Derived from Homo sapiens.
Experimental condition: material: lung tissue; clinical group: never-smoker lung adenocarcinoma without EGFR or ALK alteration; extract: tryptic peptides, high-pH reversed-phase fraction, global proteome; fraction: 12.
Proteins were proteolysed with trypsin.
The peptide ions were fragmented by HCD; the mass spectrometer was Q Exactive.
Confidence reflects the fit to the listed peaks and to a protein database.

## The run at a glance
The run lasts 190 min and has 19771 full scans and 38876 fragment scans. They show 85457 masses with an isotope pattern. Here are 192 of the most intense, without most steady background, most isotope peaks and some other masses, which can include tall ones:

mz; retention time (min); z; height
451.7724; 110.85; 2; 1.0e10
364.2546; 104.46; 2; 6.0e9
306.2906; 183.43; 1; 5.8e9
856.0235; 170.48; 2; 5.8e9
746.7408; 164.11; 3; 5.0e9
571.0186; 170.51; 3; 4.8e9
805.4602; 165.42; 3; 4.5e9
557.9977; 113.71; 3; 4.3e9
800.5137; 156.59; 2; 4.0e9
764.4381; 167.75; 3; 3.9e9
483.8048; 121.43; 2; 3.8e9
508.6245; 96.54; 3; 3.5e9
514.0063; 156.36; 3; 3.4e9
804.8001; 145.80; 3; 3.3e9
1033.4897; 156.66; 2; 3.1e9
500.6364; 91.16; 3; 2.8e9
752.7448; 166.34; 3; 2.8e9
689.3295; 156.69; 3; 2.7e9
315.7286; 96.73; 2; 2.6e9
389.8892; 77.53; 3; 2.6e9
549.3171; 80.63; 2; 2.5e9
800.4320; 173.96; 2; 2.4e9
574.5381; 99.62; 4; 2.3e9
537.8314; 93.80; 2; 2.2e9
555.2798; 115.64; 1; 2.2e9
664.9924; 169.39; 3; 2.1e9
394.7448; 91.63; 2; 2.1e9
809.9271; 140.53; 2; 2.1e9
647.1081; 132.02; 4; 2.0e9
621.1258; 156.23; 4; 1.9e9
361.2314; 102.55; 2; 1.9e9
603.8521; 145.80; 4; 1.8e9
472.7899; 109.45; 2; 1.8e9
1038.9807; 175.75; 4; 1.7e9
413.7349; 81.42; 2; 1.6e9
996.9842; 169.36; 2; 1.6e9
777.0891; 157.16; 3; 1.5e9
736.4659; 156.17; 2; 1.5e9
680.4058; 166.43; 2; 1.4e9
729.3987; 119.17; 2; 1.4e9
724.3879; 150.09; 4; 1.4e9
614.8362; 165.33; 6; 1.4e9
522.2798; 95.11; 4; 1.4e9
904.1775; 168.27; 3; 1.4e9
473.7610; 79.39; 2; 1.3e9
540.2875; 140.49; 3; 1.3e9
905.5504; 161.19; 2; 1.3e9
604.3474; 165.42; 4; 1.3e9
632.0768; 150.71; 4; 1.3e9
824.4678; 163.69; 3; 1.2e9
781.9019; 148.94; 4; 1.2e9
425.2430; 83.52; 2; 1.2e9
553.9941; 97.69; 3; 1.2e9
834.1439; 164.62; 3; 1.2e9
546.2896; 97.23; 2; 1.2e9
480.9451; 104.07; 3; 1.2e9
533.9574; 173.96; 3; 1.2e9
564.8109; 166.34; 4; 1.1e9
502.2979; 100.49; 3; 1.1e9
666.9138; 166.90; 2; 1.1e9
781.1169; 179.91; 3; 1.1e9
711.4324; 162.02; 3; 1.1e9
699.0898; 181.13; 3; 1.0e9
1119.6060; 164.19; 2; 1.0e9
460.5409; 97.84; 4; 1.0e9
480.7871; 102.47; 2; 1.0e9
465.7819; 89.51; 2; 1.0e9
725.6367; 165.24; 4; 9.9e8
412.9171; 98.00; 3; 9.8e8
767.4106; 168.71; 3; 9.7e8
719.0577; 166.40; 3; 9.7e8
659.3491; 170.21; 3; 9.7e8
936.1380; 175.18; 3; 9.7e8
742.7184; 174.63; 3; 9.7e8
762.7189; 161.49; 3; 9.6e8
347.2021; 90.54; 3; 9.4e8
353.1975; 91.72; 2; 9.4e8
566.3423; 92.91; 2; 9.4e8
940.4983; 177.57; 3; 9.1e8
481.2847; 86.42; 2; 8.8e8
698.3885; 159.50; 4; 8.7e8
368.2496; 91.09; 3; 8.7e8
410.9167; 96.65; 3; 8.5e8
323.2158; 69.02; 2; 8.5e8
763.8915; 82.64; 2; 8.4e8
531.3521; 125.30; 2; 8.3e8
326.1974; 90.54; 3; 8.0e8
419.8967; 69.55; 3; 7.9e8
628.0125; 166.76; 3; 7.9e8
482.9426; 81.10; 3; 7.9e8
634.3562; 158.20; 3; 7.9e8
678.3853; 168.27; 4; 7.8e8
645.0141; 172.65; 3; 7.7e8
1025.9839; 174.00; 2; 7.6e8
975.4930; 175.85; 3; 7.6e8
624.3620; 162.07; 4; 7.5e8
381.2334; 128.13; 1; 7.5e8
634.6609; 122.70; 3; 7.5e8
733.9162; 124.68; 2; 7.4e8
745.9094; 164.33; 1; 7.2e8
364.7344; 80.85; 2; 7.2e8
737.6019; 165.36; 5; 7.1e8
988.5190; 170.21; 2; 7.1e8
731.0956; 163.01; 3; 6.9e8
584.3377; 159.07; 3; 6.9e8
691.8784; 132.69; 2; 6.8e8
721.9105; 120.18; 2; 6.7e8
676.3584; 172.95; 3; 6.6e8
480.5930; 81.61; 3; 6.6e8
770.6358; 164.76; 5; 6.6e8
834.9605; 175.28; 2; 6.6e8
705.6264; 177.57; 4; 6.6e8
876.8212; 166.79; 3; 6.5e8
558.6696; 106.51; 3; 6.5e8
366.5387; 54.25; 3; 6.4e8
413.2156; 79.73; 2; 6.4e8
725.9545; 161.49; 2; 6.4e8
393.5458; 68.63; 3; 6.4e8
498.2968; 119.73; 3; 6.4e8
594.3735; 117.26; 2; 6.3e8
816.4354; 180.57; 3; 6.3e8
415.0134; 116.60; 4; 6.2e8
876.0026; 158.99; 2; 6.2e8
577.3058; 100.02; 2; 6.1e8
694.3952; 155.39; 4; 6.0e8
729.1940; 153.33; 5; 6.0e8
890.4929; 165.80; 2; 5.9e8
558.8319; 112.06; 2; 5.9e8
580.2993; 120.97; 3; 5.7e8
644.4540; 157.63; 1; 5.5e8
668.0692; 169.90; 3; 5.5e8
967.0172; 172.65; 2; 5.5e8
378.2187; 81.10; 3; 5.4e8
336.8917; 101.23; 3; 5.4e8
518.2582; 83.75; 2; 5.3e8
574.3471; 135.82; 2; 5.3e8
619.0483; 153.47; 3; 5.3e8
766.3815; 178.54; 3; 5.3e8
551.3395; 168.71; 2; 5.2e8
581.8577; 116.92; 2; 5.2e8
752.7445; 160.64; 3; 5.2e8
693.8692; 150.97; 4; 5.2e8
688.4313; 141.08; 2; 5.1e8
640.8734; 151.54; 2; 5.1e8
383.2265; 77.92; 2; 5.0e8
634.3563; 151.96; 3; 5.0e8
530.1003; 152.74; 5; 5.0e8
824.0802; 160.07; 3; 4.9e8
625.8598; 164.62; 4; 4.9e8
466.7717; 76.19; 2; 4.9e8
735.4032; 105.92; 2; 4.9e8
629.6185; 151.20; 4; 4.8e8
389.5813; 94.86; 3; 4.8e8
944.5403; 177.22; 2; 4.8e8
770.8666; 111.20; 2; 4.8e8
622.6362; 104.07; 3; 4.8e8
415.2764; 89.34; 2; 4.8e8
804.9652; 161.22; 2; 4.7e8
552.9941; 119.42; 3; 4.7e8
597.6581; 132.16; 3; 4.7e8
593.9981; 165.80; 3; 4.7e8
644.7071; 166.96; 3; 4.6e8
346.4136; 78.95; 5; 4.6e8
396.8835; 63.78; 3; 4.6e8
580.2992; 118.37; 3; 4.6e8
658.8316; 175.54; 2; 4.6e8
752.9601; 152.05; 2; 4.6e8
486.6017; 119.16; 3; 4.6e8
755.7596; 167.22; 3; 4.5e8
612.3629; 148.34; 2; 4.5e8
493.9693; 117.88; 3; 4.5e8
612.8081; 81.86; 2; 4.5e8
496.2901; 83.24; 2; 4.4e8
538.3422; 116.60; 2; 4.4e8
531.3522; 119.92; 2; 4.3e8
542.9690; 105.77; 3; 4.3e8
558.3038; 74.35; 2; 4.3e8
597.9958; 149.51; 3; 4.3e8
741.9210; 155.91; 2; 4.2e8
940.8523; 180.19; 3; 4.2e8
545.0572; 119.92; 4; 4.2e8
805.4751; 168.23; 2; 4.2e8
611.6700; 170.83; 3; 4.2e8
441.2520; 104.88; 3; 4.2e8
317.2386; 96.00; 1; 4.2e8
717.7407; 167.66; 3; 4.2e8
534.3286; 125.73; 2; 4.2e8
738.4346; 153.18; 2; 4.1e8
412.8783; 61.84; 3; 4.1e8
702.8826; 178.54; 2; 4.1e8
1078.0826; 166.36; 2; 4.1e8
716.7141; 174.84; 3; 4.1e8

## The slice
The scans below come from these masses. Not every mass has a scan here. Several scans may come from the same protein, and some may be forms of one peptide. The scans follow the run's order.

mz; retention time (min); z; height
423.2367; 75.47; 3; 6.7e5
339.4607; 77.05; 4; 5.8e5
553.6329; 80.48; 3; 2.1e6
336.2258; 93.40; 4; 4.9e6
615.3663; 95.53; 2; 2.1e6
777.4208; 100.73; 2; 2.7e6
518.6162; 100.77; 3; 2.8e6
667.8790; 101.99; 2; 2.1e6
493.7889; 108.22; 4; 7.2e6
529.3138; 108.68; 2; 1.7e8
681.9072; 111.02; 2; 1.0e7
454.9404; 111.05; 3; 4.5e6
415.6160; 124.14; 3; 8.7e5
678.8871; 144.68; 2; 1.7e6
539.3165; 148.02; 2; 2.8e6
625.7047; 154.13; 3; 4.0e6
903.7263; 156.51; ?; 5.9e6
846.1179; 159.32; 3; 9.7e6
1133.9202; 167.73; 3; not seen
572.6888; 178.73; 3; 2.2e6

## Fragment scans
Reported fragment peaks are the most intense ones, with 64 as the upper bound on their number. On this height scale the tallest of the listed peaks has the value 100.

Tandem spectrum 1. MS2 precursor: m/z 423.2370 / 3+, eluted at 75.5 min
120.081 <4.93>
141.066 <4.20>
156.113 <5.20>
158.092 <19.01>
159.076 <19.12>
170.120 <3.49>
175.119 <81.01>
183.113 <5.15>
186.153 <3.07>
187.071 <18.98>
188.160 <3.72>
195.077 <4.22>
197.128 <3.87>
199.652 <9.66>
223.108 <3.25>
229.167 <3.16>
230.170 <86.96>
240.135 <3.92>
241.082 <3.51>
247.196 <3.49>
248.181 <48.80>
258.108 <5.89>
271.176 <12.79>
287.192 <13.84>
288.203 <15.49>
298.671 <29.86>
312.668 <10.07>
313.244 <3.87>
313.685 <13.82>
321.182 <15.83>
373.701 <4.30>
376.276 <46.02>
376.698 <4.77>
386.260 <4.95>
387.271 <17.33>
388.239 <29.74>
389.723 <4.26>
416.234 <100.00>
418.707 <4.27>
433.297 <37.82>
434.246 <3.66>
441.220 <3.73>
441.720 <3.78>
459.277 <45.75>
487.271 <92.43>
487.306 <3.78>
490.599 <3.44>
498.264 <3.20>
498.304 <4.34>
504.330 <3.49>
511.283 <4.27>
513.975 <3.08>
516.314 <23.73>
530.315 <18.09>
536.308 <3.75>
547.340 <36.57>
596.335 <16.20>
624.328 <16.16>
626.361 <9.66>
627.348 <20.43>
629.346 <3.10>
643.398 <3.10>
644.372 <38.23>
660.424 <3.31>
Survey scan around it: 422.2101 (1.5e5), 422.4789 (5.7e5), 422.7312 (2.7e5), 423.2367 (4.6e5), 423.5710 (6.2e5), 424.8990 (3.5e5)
Best hit: (+229.16)-GEAHQEVLR
How sure: 0.99
Marked peaks: y1 = 175.119 | y2 = 288.203 | y3 = 387.271 | y4 = 516.314 | y5 = 644.372 | b1 = 287.192 | b2 = 416.234 | b3 = 487.271 | b4 = 624.328 | b4^2 = 312.668 | b5^2 = 376.698 | b6^2 = 441.220 | y1-NH3 = 158.092 | y2-NH3 = 271.176 | y4-H2O = 498.304 | y5-H2O = 626.361 | y5-NH3 = 627.348 | y5-H2O^2 = 313.685 | a2 = 388.239 | a3 = 459.277 | a4 = 596.335 | int QE = 258.108 | cleaved tag = 230.170 | b6^2 13C = 441.720

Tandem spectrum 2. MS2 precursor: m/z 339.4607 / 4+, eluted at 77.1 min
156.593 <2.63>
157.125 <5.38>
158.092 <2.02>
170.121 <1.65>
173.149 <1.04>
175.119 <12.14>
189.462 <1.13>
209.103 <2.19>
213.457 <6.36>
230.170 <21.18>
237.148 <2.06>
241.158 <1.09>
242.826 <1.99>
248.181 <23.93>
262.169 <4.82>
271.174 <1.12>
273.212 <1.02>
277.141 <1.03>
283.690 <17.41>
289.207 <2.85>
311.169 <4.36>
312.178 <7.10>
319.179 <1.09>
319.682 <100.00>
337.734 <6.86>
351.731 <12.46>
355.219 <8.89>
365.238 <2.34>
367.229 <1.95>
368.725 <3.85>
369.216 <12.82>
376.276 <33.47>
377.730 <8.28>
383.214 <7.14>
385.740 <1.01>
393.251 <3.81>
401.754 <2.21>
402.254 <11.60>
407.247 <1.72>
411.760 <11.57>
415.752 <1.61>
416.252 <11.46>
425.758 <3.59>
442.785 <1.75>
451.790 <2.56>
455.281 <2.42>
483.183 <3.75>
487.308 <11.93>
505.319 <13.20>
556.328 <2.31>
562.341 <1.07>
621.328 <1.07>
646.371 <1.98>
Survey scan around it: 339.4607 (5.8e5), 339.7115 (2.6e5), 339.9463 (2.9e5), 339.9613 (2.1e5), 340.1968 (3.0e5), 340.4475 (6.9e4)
Best hit: (+229.16)-HRDVIEK(+229.16)
How sure: 0.99
Marked peaks: y1 = 376.276 | y2 = 505.319 | b1 = 367.229 | b2^2 = 262.169 | b3^2 = 319.682 | b3^3 = 213.457 | b4^2 = 369.216 | b5^2 = 425.758 | y2-H2O = 487.308 | b3-NH3 = 621.328 | b3-NH3^2 = 311.169 | cleaved tag = 230.170

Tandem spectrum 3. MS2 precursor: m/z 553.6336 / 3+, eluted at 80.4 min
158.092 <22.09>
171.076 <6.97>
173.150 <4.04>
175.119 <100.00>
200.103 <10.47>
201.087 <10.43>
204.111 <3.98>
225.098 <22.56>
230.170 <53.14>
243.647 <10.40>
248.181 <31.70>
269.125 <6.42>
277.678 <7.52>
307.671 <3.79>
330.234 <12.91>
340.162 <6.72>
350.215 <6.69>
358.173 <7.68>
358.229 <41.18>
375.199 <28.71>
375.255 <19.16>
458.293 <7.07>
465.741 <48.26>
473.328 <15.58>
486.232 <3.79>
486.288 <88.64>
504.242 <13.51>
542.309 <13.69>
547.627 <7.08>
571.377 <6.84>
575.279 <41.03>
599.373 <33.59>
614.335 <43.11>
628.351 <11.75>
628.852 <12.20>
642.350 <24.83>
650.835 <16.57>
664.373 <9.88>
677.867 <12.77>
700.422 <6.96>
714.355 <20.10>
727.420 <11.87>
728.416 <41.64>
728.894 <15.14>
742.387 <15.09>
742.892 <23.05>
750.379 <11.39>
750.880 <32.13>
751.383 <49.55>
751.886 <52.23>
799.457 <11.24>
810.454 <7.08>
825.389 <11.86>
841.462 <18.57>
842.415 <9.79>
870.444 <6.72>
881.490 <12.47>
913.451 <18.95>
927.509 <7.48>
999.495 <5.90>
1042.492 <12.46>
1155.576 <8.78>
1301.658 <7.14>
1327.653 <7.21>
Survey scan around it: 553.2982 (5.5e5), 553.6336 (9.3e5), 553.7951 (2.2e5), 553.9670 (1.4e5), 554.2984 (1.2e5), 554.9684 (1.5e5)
Best hit: (+229.16)-QQLEAQRAEAER at M+1
How sure: 0.99
Marked peaks: y1 = 175.119 | y3 = 375.199 | y4 = 504.242 | y5 = 575.279 | y8^2 = 465.741 | y11^2 = 650.835 | b1 = 358.229 | b2 = 486.288 | b3 = 599.373 | b4 = 728.416 | b5 = 799.457 | b6 = 927.509 | b7^2 = 542.309 | b9^2 = 642.350 | b10^2 = 677.867 | b11^2 = 742.387 | y1-NH3 = 158.092 | y3-NH3 = 358.173 | y4-H2O = 486.232 | y6-NH3 = 714.355 | y7-NH3 = 842.415 | y8-NH3 = 913.451 | y9-NH3 = 1042.492 | y10-NH3 = 1155.576 | a1 = 330.234 | a2 = 458.293 | a3 = 571.377 | a4 = 700.422 | parent-NH3^3 = 547.627 | int AQ = 200.103 | int EA = 201.087 | cleaved tag = 230.170 | b11^2 13C = 742.892

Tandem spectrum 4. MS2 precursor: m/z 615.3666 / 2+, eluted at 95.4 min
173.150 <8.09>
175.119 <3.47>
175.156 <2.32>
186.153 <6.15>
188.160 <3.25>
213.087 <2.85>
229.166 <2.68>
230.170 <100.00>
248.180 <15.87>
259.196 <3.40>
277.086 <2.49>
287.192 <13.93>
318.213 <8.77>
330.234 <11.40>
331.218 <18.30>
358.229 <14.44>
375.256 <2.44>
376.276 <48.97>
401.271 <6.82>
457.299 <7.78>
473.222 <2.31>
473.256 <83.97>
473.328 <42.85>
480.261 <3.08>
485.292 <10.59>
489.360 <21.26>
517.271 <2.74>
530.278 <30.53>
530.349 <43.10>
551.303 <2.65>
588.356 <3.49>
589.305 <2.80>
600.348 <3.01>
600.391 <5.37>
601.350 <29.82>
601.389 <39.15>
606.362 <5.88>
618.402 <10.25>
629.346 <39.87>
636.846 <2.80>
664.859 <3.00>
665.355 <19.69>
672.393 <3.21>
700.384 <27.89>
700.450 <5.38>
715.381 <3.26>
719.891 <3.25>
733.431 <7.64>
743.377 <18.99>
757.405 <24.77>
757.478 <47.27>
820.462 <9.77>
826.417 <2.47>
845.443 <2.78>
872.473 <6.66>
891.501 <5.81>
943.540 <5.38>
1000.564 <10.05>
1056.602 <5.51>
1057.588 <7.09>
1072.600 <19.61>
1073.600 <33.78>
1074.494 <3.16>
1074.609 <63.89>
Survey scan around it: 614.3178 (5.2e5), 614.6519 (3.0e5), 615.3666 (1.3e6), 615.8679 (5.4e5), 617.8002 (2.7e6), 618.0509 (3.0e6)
Best hit: no reliable match

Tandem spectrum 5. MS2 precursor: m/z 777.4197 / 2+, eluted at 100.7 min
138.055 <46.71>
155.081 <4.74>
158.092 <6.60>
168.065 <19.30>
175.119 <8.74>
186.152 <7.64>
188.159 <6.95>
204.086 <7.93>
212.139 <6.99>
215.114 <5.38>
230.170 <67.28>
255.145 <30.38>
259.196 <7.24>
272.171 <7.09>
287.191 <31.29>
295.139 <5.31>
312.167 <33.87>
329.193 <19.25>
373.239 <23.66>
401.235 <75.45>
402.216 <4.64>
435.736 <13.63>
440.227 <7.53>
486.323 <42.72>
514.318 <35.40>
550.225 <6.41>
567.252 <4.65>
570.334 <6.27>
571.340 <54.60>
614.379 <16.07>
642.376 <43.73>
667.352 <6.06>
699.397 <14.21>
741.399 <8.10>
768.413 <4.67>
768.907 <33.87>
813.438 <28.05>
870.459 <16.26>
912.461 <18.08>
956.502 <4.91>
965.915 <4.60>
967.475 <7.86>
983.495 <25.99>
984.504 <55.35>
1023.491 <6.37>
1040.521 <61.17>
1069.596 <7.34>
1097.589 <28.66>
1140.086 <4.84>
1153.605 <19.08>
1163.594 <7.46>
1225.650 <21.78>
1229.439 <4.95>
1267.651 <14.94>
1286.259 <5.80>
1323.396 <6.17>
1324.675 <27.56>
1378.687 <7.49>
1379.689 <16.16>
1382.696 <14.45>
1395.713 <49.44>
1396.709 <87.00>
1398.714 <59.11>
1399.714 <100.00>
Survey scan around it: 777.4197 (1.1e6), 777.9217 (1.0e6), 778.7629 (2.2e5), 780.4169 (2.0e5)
Best hit: (+229.16)-GNLGAGNGNLQGPR
How sure: 0.99
Marked peaks: y1 = 175.119 | y2 = 272.171 | y3 = 329.193 | y5 = 570.334 | y7 = 741.399 | y9 = 912.461 | y10 = 983.495 | y11 = 1040.521 | y12 = 1153.605 | y13 = 1267.651 | b1 = 287.191 | b2 = 401.235 | b3 = 514.318 | b4 = 571.340 | b5 = 642.376 | b6 = 699.397 | b7 = 813.438 | b8 = 870.459 | b9 = 984.504 | b10 = 1097.589 | b11 = 1225.650 | y1-NH3 = 158.092 | y2-NH3 = 255.145 | y3-NH3 = 312.167 | y4-NH3 = 440.227 | y6-NH3 = 667.352 | y11-NH3 = 1023.491 | b9-NH3 = 967.475 | a1 = 259.196 | a2 = 373.239 | a3 = 486.323 | a5 = 614.379 | a10 = 1069.596 | parent-H2O^2 = 768.413 | parent-NH3^2 = 768.907 | int GP = 155.081 | cleaved tag = 230.170

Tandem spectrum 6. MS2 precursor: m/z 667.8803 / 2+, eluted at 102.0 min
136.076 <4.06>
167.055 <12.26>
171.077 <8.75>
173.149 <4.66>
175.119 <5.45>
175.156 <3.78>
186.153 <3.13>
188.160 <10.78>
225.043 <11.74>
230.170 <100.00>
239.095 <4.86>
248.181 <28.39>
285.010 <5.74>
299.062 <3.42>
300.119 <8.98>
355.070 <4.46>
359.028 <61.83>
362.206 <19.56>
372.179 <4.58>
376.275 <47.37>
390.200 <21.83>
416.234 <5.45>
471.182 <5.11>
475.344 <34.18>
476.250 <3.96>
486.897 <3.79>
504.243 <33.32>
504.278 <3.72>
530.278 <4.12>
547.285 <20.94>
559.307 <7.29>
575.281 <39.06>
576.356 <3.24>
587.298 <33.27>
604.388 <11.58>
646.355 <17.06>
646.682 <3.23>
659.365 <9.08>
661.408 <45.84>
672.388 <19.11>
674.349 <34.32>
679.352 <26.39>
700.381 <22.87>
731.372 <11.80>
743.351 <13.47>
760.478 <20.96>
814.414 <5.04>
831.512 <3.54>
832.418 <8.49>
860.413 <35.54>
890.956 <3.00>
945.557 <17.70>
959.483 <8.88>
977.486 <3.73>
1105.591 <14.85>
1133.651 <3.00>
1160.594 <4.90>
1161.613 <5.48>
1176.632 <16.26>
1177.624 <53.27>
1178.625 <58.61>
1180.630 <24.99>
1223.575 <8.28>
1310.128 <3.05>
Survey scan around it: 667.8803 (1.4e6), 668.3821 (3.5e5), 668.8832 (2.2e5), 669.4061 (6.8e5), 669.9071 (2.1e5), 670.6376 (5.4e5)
Best hit: (+229.16)-C(+57.02)NAVGEVK(+229.16)
How sure: 0.99
Marked peaks: y1 = 376.275 | y2 = 475.344 | y3 = 604.388 | y4 = 661.408 | y5 = 760.478 | y6 = 831.512 | y7 = 945.557 | b1 = 390.200 | b2 = 504.243 | b3 = 575.281 | b4 = 674.349 | b5 = 731.372 | b6 = 860.413 | b7 = 959.483 | a1 = 362.206 | a2 = 476.250 | a3 = 547.285 | a4 = 646.355 | a6 = 832.418 | parent-NH3^2 = 659.365 | cleaved tag = 230.170

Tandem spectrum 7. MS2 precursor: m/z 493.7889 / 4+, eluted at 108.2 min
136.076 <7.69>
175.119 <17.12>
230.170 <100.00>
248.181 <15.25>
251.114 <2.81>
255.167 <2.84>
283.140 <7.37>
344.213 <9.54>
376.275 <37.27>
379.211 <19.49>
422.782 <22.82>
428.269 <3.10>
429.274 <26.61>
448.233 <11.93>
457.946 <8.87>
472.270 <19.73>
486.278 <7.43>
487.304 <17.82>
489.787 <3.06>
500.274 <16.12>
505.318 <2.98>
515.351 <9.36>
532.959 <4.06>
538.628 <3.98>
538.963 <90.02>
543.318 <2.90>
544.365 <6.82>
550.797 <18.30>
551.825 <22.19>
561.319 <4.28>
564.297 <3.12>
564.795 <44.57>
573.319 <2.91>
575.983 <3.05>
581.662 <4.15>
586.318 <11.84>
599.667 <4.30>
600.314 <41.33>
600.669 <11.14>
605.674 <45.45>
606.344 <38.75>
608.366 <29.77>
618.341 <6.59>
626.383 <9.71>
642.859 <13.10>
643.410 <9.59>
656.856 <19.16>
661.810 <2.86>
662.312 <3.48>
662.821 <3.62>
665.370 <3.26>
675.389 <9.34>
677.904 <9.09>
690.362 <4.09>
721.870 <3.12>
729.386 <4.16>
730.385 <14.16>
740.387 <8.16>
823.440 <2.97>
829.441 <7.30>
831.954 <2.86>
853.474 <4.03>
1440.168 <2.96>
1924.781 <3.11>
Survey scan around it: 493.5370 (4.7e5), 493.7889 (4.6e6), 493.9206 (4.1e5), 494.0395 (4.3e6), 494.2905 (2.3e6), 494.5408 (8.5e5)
Best hit: (+229.16)-NQERLEEALQRK(+229.16)
How sure: 0.99
Marked peaks: y1 = 376.275 | y5^2 = 422.782 | y6^2 = 487.304 | y7^2 = 551.825 | y8^2 = 608.366 | y9^3 = 457.946 | b1 = 344.213 | b2 = 472.270 | b4^2 = 379.211 | b6^2 = 500.274 | b7^2 = 564.795 | b8^2 = 600.314 | b9^2 = 656.856 | b11^3 = 532.959 | y2-NH3 = 515.351 | y3-NH3 = 643.410 | y9-NH3^2 = 677.904 | b4-NH3 = 740.387 | b5-NH3 = 853.474 | a3 = 573.319 | cleaved tag = 230.170

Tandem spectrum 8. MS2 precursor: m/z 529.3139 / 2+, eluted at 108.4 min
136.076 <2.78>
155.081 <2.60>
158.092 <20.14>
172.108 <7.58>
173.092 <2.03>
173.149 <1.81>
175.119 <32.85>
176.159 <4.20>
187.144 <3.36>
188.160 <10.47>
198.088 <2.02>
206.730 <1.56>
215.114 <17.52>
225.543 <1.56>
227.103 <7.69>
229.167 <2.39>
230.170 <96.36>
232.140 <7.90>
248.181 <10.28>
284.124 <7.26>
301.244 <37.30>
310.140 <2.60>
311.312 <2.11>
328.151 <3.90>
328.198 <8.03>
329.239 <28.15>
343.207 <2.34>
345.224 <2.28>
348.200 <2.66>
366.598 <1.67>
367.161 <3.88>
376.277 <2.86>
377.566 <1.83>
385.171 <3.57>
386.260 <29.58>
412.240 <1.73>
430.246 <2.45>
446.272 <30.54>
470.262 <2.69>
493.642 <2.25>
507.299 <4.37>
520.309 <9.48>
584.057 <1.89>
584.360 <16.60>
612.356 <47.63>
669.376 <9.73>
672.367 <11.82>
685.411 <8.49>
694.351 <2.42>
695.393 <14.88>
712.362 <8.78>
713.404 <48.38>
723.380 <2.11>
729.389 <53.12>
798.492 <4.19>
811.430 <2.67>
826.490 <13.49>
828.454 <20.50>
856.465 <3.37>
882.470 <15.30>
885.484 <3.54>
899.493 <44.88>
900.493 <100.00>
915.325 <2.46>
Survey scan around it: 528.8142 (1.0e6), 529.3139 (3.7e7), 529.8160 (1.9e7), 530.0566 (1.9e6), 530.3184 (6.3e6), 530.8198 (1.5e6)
Best hit: (+229.16)-VGPETLGR
How sure: 0.99
Marked peaks: y1 = 175.119 | y2 = 232.140 | y3 = 345.224 | y4 = 446.272 | y6 = 672.367 | y7 = 729.389 | b1 = 329.239 | b2 = 386.260 | b4 = 612.356 | b5 = 713.404 | b6 = 826.490 | y1-NH3 = 158.092 | y2-NH3 = 215.114 | y3-NH3 = 328.198 | y7-NH3 = 712.362 | b5-H2O = 695.393 | a1 = 301.244 | a4 = 584.360 | a5 = 685.411 | a6 = 798.492 | parent-H2O^2 = 520.309 | int GP = 155.081 | int PE = 227.103 | int GPE = 284.124 | int PET-H2O = 310.140 | int PET = 328.151 | int GPET = 385.171 | cleaved tag = 230.170

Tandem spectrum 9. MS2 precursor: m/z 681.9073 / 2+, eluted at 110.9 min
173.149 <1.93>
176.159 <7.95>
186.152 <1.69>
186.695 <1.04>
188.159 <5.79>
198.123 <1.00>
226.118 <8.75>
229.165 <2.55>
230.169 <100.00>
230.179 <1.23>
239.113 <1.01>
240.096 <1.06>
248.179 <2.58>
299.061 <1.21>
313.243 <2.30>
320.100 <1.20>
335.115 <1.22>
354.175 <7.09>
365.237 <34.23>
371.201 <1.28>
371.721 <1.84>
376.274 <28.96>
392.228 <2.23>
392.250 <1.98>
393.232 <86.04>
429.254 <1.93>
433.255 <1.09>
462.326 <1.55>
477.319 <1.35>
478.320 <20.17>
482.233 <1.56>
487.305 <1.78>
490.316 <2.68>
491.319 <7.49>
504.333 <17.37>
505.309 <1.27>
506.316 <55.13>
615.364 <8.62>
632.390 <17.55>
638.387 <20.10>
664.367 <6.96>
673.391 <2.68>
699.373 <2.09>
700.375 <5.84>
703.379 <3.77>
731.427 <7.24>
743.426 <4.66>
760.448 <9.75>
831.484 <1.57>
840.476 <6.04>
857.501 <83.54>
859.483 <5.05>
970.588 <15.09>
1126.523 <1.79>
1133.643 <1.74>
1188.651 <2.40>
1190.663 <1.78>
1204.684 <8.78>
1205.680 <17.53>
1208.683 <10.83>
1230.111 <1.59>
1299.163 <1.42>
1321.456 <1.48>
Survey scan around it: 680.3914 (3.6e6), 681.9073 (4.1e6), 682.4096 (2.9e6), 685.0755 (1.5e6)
Best hit: (+229.16)-YLPQQQK(+229.16)
How sure: 0.90
Marked peaks: y1 = 376.274 | y2 = 504.333 | y3 = 632.390 | y4 = 760.448 | y5 = 857.501 | y5^2 = 429.254 | y6 = 970.588 | b1 = 393.232 | b2 = 506.316 | b4 = 731.427 | b5 = 859.483 | y2-NH3 = 487.305 | y3-NH3 = 615.364 | y4-NH3 = 743.426 | y5-NH3 = 840.476 | a1 = 365.237 | a2 = 478.320 | a5 = 831.484 | parent-NH3^2 = 673.391 | int PQ-CO = 198.123 | int PQ = 226.118 | int PQQ = 354.175 | int PQQQ = 482.233 | cleaved tag = 230.169

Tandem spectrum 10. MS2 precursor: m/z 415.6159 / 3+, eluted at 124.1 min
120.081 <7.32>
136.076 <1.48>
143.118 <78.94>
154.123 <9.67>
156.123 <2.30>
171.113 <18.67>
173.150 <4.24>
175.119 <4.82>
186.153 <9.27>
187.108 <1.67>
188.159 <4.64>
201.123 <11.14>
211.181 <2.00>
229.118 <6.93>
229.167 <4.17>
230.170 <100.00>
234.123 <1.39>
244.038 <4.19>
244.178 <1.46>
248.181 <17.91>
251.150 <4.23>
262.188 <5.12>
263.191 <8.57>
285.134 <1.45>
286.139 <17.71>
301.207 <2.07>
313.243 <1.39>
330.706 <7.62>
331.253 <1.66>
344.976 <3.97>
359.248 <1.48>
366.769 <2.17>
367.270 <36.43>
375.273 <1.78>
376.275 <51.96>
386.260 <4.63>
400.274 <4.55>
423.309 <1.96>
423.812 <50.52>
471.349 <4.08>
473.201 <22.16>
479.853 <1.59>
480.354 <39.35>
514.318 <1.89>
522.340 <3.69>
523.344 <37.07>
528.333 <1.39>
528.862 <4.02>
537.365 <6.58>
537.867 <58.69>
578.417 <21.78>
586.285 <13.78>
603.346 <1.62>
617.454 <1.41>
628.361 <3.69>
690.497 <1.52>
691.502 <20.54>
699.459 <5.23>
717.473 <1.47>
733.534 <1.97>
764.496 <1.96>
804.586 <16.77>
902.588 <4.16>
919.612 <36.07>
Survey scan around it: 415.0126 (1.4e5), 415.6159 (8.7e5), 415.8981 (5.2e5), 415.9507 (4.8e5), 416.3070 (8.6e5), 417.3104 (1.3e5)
Best hit: GIDLLK(+229.16)K(+229.16)
How sure: 0.85
Runners-up: GLDLLK(+229.16)K(+229.16) (0.10)
Marked peaks under the best match: y1 = 376.275 | y2 = 733.534 | y2^2 = 367.270 | y3^2 = 423.812 | y4^2 = 480.354 | y5^2 = 537.867 | b2 = 171.113 | b3 = 286.139 | y1-NH3 = 359.248 | y5-H2O^2 = 528.862 | a2 = 143.118 | int ID-CO = 201.123 | int ID = 229.118 | int LK(+229.16) = 471.349 | int DLLK(+229.16) = 699.459 | cleaved tag = 230.170

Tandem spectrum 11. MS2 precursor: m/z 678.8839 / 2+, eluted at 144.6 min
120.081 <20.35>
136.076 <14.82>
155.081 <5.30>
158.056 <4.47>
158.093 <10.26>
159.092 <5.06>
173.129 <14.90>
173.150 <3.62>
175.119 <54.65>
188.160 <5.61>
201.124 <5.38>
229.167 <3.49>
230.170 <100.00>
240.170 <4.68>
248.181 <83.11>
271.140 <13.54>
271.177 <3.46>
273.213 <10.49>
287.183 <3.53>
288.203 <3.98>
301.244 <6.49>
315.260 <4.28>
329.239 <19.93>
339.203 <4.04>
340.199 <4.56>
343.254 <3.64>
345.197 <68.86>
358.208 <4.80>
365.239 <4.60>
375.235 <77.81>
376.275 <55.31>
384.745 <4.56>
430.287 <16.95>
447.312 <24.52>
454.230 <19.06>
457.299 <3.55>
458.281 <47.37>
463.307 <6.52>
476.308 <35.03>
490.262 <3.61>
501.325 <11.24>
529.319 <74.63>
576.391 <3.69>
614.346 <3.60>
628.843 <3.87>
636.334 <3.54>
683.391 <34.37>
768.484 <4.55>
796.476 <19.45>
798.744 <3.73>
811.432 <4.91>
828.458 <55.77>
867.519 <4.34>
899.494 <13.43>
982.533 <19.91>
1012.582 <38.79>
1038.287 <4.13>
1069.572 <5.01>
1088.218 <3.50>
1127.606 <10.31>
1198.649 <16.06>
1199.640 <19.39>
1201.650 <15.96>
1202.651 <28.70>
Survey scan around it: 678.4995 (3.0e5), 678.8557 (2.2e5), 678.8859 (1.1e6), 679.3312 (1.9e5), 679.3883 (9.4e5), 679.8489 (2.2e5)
Best hit: (+229.16)-DLAPGIADSLR
How sure: 0.90
Marked peaks: y1 = 175.119 | y2 = 288.203 | y3 = 375.235 | y4 = 490.262 | y8 = 828.458 | y9 = 899.494 | y10 = 1012.582 | b1 = 345.197 | b2 = 458.281 | b3 = 529.319 | b5 = 683.391 | b6 = 796.476 | b7 = 867.519 | b8 = 982.533 | b9 = 1069.572 | y1-NH3 = 158.093 | y2-NH3 = 271.177 | y3-NH3 = 358.208 | y8-NH3 = 811.432 | a2 = 430.287 | a3 = 501.325 | a6 = 768.484 | int PG = 155.081 | int SL-CO = 173.129 | int SL = 201.124 | int LAPG = 339.203 | int PGIAD = 454.230 | cleaved tag = 230.170

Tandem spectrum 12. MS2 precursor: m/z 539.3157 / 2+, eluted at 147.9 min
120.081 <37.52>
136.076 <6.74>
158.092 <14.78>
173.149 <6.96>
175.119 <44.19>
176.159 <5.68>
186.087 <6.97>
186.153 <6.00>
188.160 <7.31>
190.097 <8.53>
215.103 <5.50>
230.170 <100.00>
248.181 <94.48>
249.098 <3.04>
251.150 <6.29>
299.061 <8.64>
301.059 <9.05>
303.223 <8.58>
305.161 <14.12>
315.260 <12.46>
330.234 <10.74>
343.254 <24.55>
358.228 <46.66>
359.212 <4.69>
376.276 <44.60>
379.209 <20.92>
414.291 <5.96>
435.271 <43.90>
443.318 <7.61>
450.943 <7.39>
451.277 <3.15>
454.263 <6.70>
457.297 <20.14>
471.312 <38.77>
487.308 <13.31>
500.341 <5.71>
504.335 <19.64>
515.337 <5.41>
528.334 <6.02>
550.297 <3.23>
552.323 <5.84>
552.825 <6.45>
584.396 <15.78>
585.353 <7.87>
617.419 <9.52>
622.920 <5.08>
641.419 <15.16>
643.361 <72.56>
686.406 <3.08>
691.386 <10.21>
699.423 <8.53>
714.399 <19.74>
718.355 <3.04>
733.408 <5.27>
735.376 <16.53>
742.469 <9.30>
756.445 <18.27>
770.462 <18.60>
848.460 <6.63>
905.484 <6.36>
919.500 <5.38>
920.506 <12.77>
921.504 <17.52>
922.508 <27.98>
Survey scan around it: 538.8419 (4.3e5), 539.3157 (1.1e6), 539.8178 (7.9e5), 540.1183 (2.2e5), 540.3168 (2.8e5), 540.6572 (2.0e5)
Best hit: (+229.16)-LANIDFR
How sure: 0.80
Runners-up: something else (0.20)
Marked peaks: y1 = 175.119 | y4 = 550.297 | y6 = 735.376 | b1 = 343.254 | b2 = 414.291 | b3 = 528.334 | b4 = 641.419 | b5 = 756.445 | y1-NH3 = 158.092 | y2-NH3 = 305.161 | y6-NH3 = 718.355 | a1 = 315.260 | a3 = 500.341 | F immonium = 120.081 | cleaved tag = 230.170

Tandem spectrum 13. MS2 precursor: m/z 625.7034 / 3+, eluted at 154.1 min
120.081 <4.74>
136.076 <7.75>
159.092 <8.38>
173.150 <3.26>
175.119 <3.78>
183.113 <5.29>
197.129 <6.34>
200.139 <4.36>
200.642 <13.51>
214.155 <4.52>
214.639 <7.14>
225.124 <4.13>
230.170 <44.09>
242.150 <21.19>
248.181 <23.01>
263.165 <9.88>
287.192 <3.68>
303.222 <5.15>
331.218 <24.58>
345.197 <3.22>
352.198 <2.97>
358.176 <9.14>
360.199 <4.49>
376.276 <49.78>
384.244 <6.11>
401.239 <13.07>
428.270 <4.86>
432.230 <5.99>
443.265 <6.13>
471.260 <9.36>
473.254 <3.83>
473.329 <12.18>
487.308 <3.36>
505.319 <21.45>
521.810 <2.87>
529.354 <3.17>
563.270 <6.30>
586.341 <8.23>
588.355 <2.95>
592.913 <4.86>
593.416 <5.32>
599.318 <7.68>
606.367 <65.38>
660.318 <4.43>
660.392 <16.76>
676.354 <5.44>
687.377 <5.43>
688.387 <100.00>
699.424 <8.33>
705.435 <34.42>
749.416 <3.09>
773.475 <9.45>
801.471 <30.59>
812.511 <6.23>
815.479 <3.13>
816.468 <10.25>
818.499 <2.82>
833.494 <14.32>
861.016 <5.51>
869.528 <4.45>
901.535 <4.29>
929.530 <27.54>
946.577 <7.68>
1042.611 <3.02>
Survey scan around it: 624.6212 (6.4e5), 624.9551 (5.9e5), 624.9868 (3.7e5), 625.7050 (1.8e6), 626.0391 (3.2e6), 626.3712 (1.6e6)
Best hit: (+229.16)-TPPYLQLQVTEK(+229.16)
How sure: 0.99
Marked peaks: y1 = 376.276 | y2 = 505.319 | y3 = 606.367 | y4 = 705.435 | y5 = 833.494 | y6 = 946.577 | b1 = 331.218 | b2 = 428.270 | b4 = 688.387 | b5 = 801.471 | b6 = 929.530 | b7 = 1042.611 | y2-H2O = 487.308 | y3-H2O = 588.355 | y5-H2O = 815.479 | y5-NH3 = 816.468 | a1 = 303.222 | a4 = 660.392 | a5 = 773.475 | a6 = 901.535 | int LQ-CO = 214.155 | int LQ = 242.150 | int PPY = 358.176 | int PPYL = 471.260 | int PPYLQ = 599.318 | Y immonium = 136.076 | cleaved tag = 230.170

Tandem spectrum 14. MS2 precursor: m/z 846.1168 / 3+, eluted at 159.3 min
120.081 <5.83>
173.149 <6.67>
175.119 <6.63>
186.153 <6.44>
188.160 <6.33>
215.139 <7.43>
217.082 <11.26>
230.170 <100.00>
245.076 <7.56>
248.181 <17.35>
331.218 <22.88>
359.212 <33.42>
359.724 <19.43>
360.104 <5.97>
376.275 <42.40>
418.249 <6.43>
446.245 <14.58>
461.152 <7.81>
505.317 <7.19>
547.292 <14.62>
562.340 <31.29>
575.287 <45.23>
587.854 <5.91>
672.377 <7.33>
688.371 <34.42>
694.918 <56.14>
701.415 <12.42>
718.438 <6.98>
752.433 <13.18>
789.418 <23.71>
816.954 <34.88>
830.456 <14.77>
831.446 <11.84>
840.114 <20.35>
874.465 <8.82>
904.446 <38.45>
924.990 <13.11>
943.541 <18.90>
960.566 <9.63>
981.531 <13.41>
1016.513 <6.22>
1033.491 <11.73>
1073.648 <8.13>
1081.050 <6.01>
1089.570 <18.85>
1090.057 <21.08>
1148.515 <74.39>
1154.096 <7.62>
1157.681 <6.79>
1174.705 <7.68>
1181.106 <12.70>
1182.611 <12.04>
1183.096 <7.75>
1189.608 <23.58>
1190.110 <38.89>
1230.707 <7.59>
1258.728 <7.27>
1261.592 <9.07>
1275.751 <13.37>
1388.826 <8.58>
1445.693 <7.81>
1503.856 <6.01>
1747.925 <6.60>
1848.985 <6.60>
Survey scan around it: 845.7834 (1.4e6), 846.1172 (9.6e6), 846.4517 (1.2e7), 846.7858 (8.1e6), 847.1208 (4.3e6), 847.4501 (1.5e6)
Best hit: (+229.16)-ESELTDEDITTILERGEK(+229.16)
How sure: 0.99
Marked peaks: y1 = 376.275 | y2 = 505.317 | y3 = 562.340 | y4 = 718.438 | y4^2 = 359.724 | y6 = 960.566 | y7 = 1073.648 | y8 = 1174.705 | y8^2 = 587.854 | y9 = 1275.751 | y10 = 1388.826 | y10^2 = 694.918 | y11 = 1503.856 | y11^2 = 752.433 | y12^2 = 816.954 | y13 = 1747.925 | y13^2 = 874.465 | y14 = 1848.985 | y14^2 = 924.990 | y15^2 = 981.531 | y17^2 = 1089.570 | b1 = 359.212 | b2 = 446.245 | b3 = 575.287 | b4 = 688.371 | b5 = 789.418 | b6 = 904.446 | b7 = 1033.491 | b8 = 1148.515 | b9 = 1261.592 | b16^2 = 1016.513 | y4-NH3 = 701.415 | y5-NH3 = 830.456 | y6-NH3 = 943.541 | y8-NH3 = 1157.681 | y9-NH3 = 1258.728 | b11-H2O = 1445.693 | a1 = 331.218 | a2 = 418.249 | a3 = 547.292 | parent-H2O^3 = 840.114 | int LT = 215.139 | int SE = 217.082 | int DE = 245.076 | int DED = 360.104 | int TDED = 461.152 | cleaved tag = 230.170

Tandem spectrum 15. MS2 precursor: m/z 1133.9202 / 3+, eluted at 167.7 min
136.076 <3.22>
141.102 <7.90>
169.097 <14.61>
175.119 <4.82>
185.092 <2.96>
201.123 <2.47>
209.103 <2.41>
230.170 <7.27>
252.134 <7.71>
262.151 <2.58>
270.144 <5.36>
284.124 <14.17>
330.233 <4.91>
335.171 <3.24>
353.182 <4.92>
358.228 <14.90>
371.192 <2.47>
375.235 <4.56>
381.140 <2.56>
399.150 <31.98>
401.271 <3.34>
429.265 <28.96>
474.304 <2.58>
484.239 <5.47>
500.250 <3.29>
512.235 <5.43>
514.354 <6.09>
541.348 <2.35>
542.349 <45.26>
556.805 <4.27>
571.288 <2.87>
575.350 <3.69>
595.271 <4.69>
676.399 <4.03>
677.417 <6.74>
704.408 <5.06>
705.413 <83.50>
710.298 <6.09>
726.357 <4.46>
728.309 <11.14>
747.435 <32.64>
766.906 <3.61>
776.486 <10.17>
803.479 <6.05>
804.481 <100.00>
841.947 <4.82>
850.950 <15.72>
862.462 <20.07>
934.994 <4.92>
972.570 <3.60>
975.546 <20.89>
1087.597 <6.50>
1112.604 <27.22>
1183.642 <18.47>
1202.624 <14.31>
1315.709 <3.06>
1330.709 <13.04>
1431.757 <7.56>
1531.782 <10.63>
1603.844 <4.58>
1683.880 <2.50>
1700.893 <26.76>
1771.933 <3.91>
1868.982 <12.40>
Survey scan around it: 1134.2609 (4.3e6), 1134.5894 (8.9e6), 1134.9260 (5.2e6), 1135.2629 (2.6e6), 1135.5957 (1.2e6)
Best hit: (+229.16)-QAIYVPADDLTDPAPATTFAHLDATTVLSR
How sure: 0.99
Marked peaks: y1 = 175.119 | y2 = 262.151 | y3 = 375.235 | y4 = 474.304 | y5 = 575.350 | y6 = 676.399 | y7 = 747.435 | y8 = 862.462 | y9 = 975.546 | y10 = 1112.604 | y10^2 = 556.805 | y11 = 1183.642 | y12 = 1330.709 | y13 = 1431.757 | y14^2 = 766.906 | y15 = 1603.844 | y16 = 1700.893 | y16^2 = 850.950 | y17 = 1771.933 | y18 = 1868.982 | y18^2 = 934.994 | b1 = 358.228 | b2 = 429.265 | b3 = 542.349 | b4 = 705.413 | b5 = 804.481 | b7 = 972.570 | b8 = 1087.597 | b9 = 1202.624 | b10 = 1315.709 | b12 = 1531.782 | y16-NH3 = 1683.880 | y16-H2O^2 = 841.947 | a1 = 330.233 | a2 = 401.271 | a3 = 514.354 | a4 = 677.417 | a5 = 776.486 | int PA-CO = 141.102 | int PA = 169.097 | int TV = 201.123 | int AH = 209.103 | int PAT-H2O = 252.134 | int PAT = 270.144 | int PAD = 284.124 | int PATT = 371.192 | int PADD = 399.150 | int PADDL = 512.235 | Y immonium = 136.076 | cleaved tag = 230.170

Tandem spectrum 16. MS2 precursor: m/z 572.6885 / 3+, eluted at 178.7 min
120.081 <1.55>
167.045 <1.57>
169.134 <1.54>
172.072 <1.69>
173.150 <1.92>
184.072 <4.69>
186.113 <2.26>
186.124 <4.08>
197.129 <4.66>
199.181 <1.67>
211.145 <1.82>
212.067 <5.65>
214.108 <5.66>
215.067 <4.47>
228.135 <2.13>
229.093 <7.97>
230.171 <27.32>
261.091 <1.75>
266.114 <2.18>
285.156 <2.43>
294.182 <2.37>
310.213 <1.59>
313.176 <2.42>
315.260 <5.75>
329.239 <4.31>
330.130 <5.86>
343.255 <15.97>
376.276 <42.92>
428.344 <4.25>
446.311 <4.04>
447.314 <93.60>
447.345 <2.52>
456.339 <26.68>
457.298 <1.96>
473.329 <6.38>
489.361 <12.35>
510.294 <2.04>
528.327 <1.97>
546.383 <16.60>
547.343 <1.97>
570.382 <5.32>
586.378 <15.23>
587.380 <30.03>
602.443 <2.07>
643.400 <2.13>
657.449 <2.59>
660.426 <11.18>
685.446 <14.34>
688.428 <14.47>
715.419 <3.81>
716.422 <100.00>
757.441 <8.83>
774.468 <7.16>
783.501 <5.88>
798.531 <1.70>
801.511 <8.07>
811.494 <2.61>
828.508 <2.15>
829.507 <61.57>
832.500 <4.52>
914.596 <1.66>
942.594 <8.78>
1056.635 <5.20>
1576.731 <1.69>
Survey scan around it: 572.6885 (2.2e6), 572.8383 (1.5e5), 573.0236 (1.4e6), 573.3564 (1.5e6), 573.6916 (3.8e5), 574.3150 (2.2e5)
Best hit: (+229.16)-LIMELINNVAK(+229.16)
How sure: 0.99
Marked peaks: y1 = 376.276 | y2 = 447.314 | y3 = 546.383 | y4 = 660.426 | y5 = 774.468 | b1 = 343.255 | b2 = 456.339 | b3 = 587.380 | b4 = 716.422 | b5 = 829.507 | b6 = 942.594 | b7 = 1056.635 | y4-NH3 = 643.400 | y5-NH3 = 757.441 | b5-H2O = 811.494 | a1 = 315.260 | a2 = 428.344 | a4 = 688.428 | a5 = 801.511 | a6 = 914.596 | int IN = 228.135 | int NN = 229.093 | int ME = 261.091 | int NVA = 285.156 | cleaved tag = 230.171

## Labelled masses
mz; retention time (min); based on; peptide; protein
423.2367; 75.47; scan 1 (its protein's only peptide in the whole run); (+229.16)-GEAHQEVLR; ZDHHC2 (rests on one peptide)
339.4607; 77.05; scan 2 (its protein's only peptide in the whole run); (+229.16)-HRDVIEK(+229.16); SCD5 (rests on one peptide)
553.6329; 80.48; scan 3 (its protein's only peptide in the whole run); (+229.16)-QQLEAQRAEAER at M+1; HOMER3 (rests on one peptide)
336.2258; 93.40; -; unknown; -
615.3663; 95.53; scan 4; unknown; -
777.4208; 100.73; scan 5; (+229.16)-GNLGAGNGNLQGPR; MATR3
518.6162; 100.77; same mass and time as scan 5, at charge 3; (+229.16)-GNLGAGNGNLQGPR; MATR3
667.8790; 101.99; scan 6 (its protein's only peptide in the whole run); (+229.16)-C(+57.02)NAVGEVK(+229.16); TGFBR2 (rests on one peptide)
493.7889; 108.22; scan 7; (+229.16)-NQERLEEALQRK(+229.16); LAMA5
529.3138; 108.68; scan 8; (+229.16)-VGPETLGR; ATP5F1B
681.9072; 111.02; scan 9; (+229.16)-YLPQQQK(+229.16); PARP4
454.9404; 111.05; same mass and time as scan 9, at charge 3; (+229.16)-YLPQQQK(+229.16); PARP4
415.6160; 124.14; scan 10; GIDLLK(+229.16)K(+229.16); MATR3 (or a close relative)
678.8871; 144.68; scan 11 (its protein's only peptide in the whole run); (+229.16)-DLAPGIADSLR; POLR1B (rests on one peptide)
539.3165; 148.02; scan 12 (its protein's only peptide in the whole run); (+229.16)-LANIDFR (uncertain); SIX6OS1, if the peptide is right (rests on one peptide)
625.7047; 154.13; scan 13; (+229.16)-TPPYLQLQVTEK(+229.16); LAMA5
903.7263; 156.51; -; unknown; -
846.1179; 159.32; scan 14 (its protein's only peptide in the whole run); (+229.16)-ESELTDEDITTILERGEK(+229.16); SMARCA1 (rests on one peptide)
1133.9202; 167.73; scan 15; (+229.16)-QAIYVPADDLTDPAPATTFAHLDATTVLSR; ATP5F1B
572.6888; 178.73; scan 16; (+229.16)-LIMELINNVAK(+229.16); ATP5F1B

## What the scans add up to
- Scans 5 and 10: 2 peptides of Matrin-3 (MATR3, P43243). These scans cover residues 374-387 and 583-589 of its 847 residues. 1 of the peptides could also come from a close relative.
- Scans 7 and 13: 2 peptides of Laminin subunit alpha-5 (LAMA5, O15230). These scans cover residues 2405-2416 and 3566-3577 of its 3695 residues.
- Scans 8, 15 and 16: 3 peptides of ATP synthase F(1) complex subunit beta, mitochondrial (ATP5F1B, P06576). These scans cover residues 136-143, 215-225 and 358-387 of its 529 residues.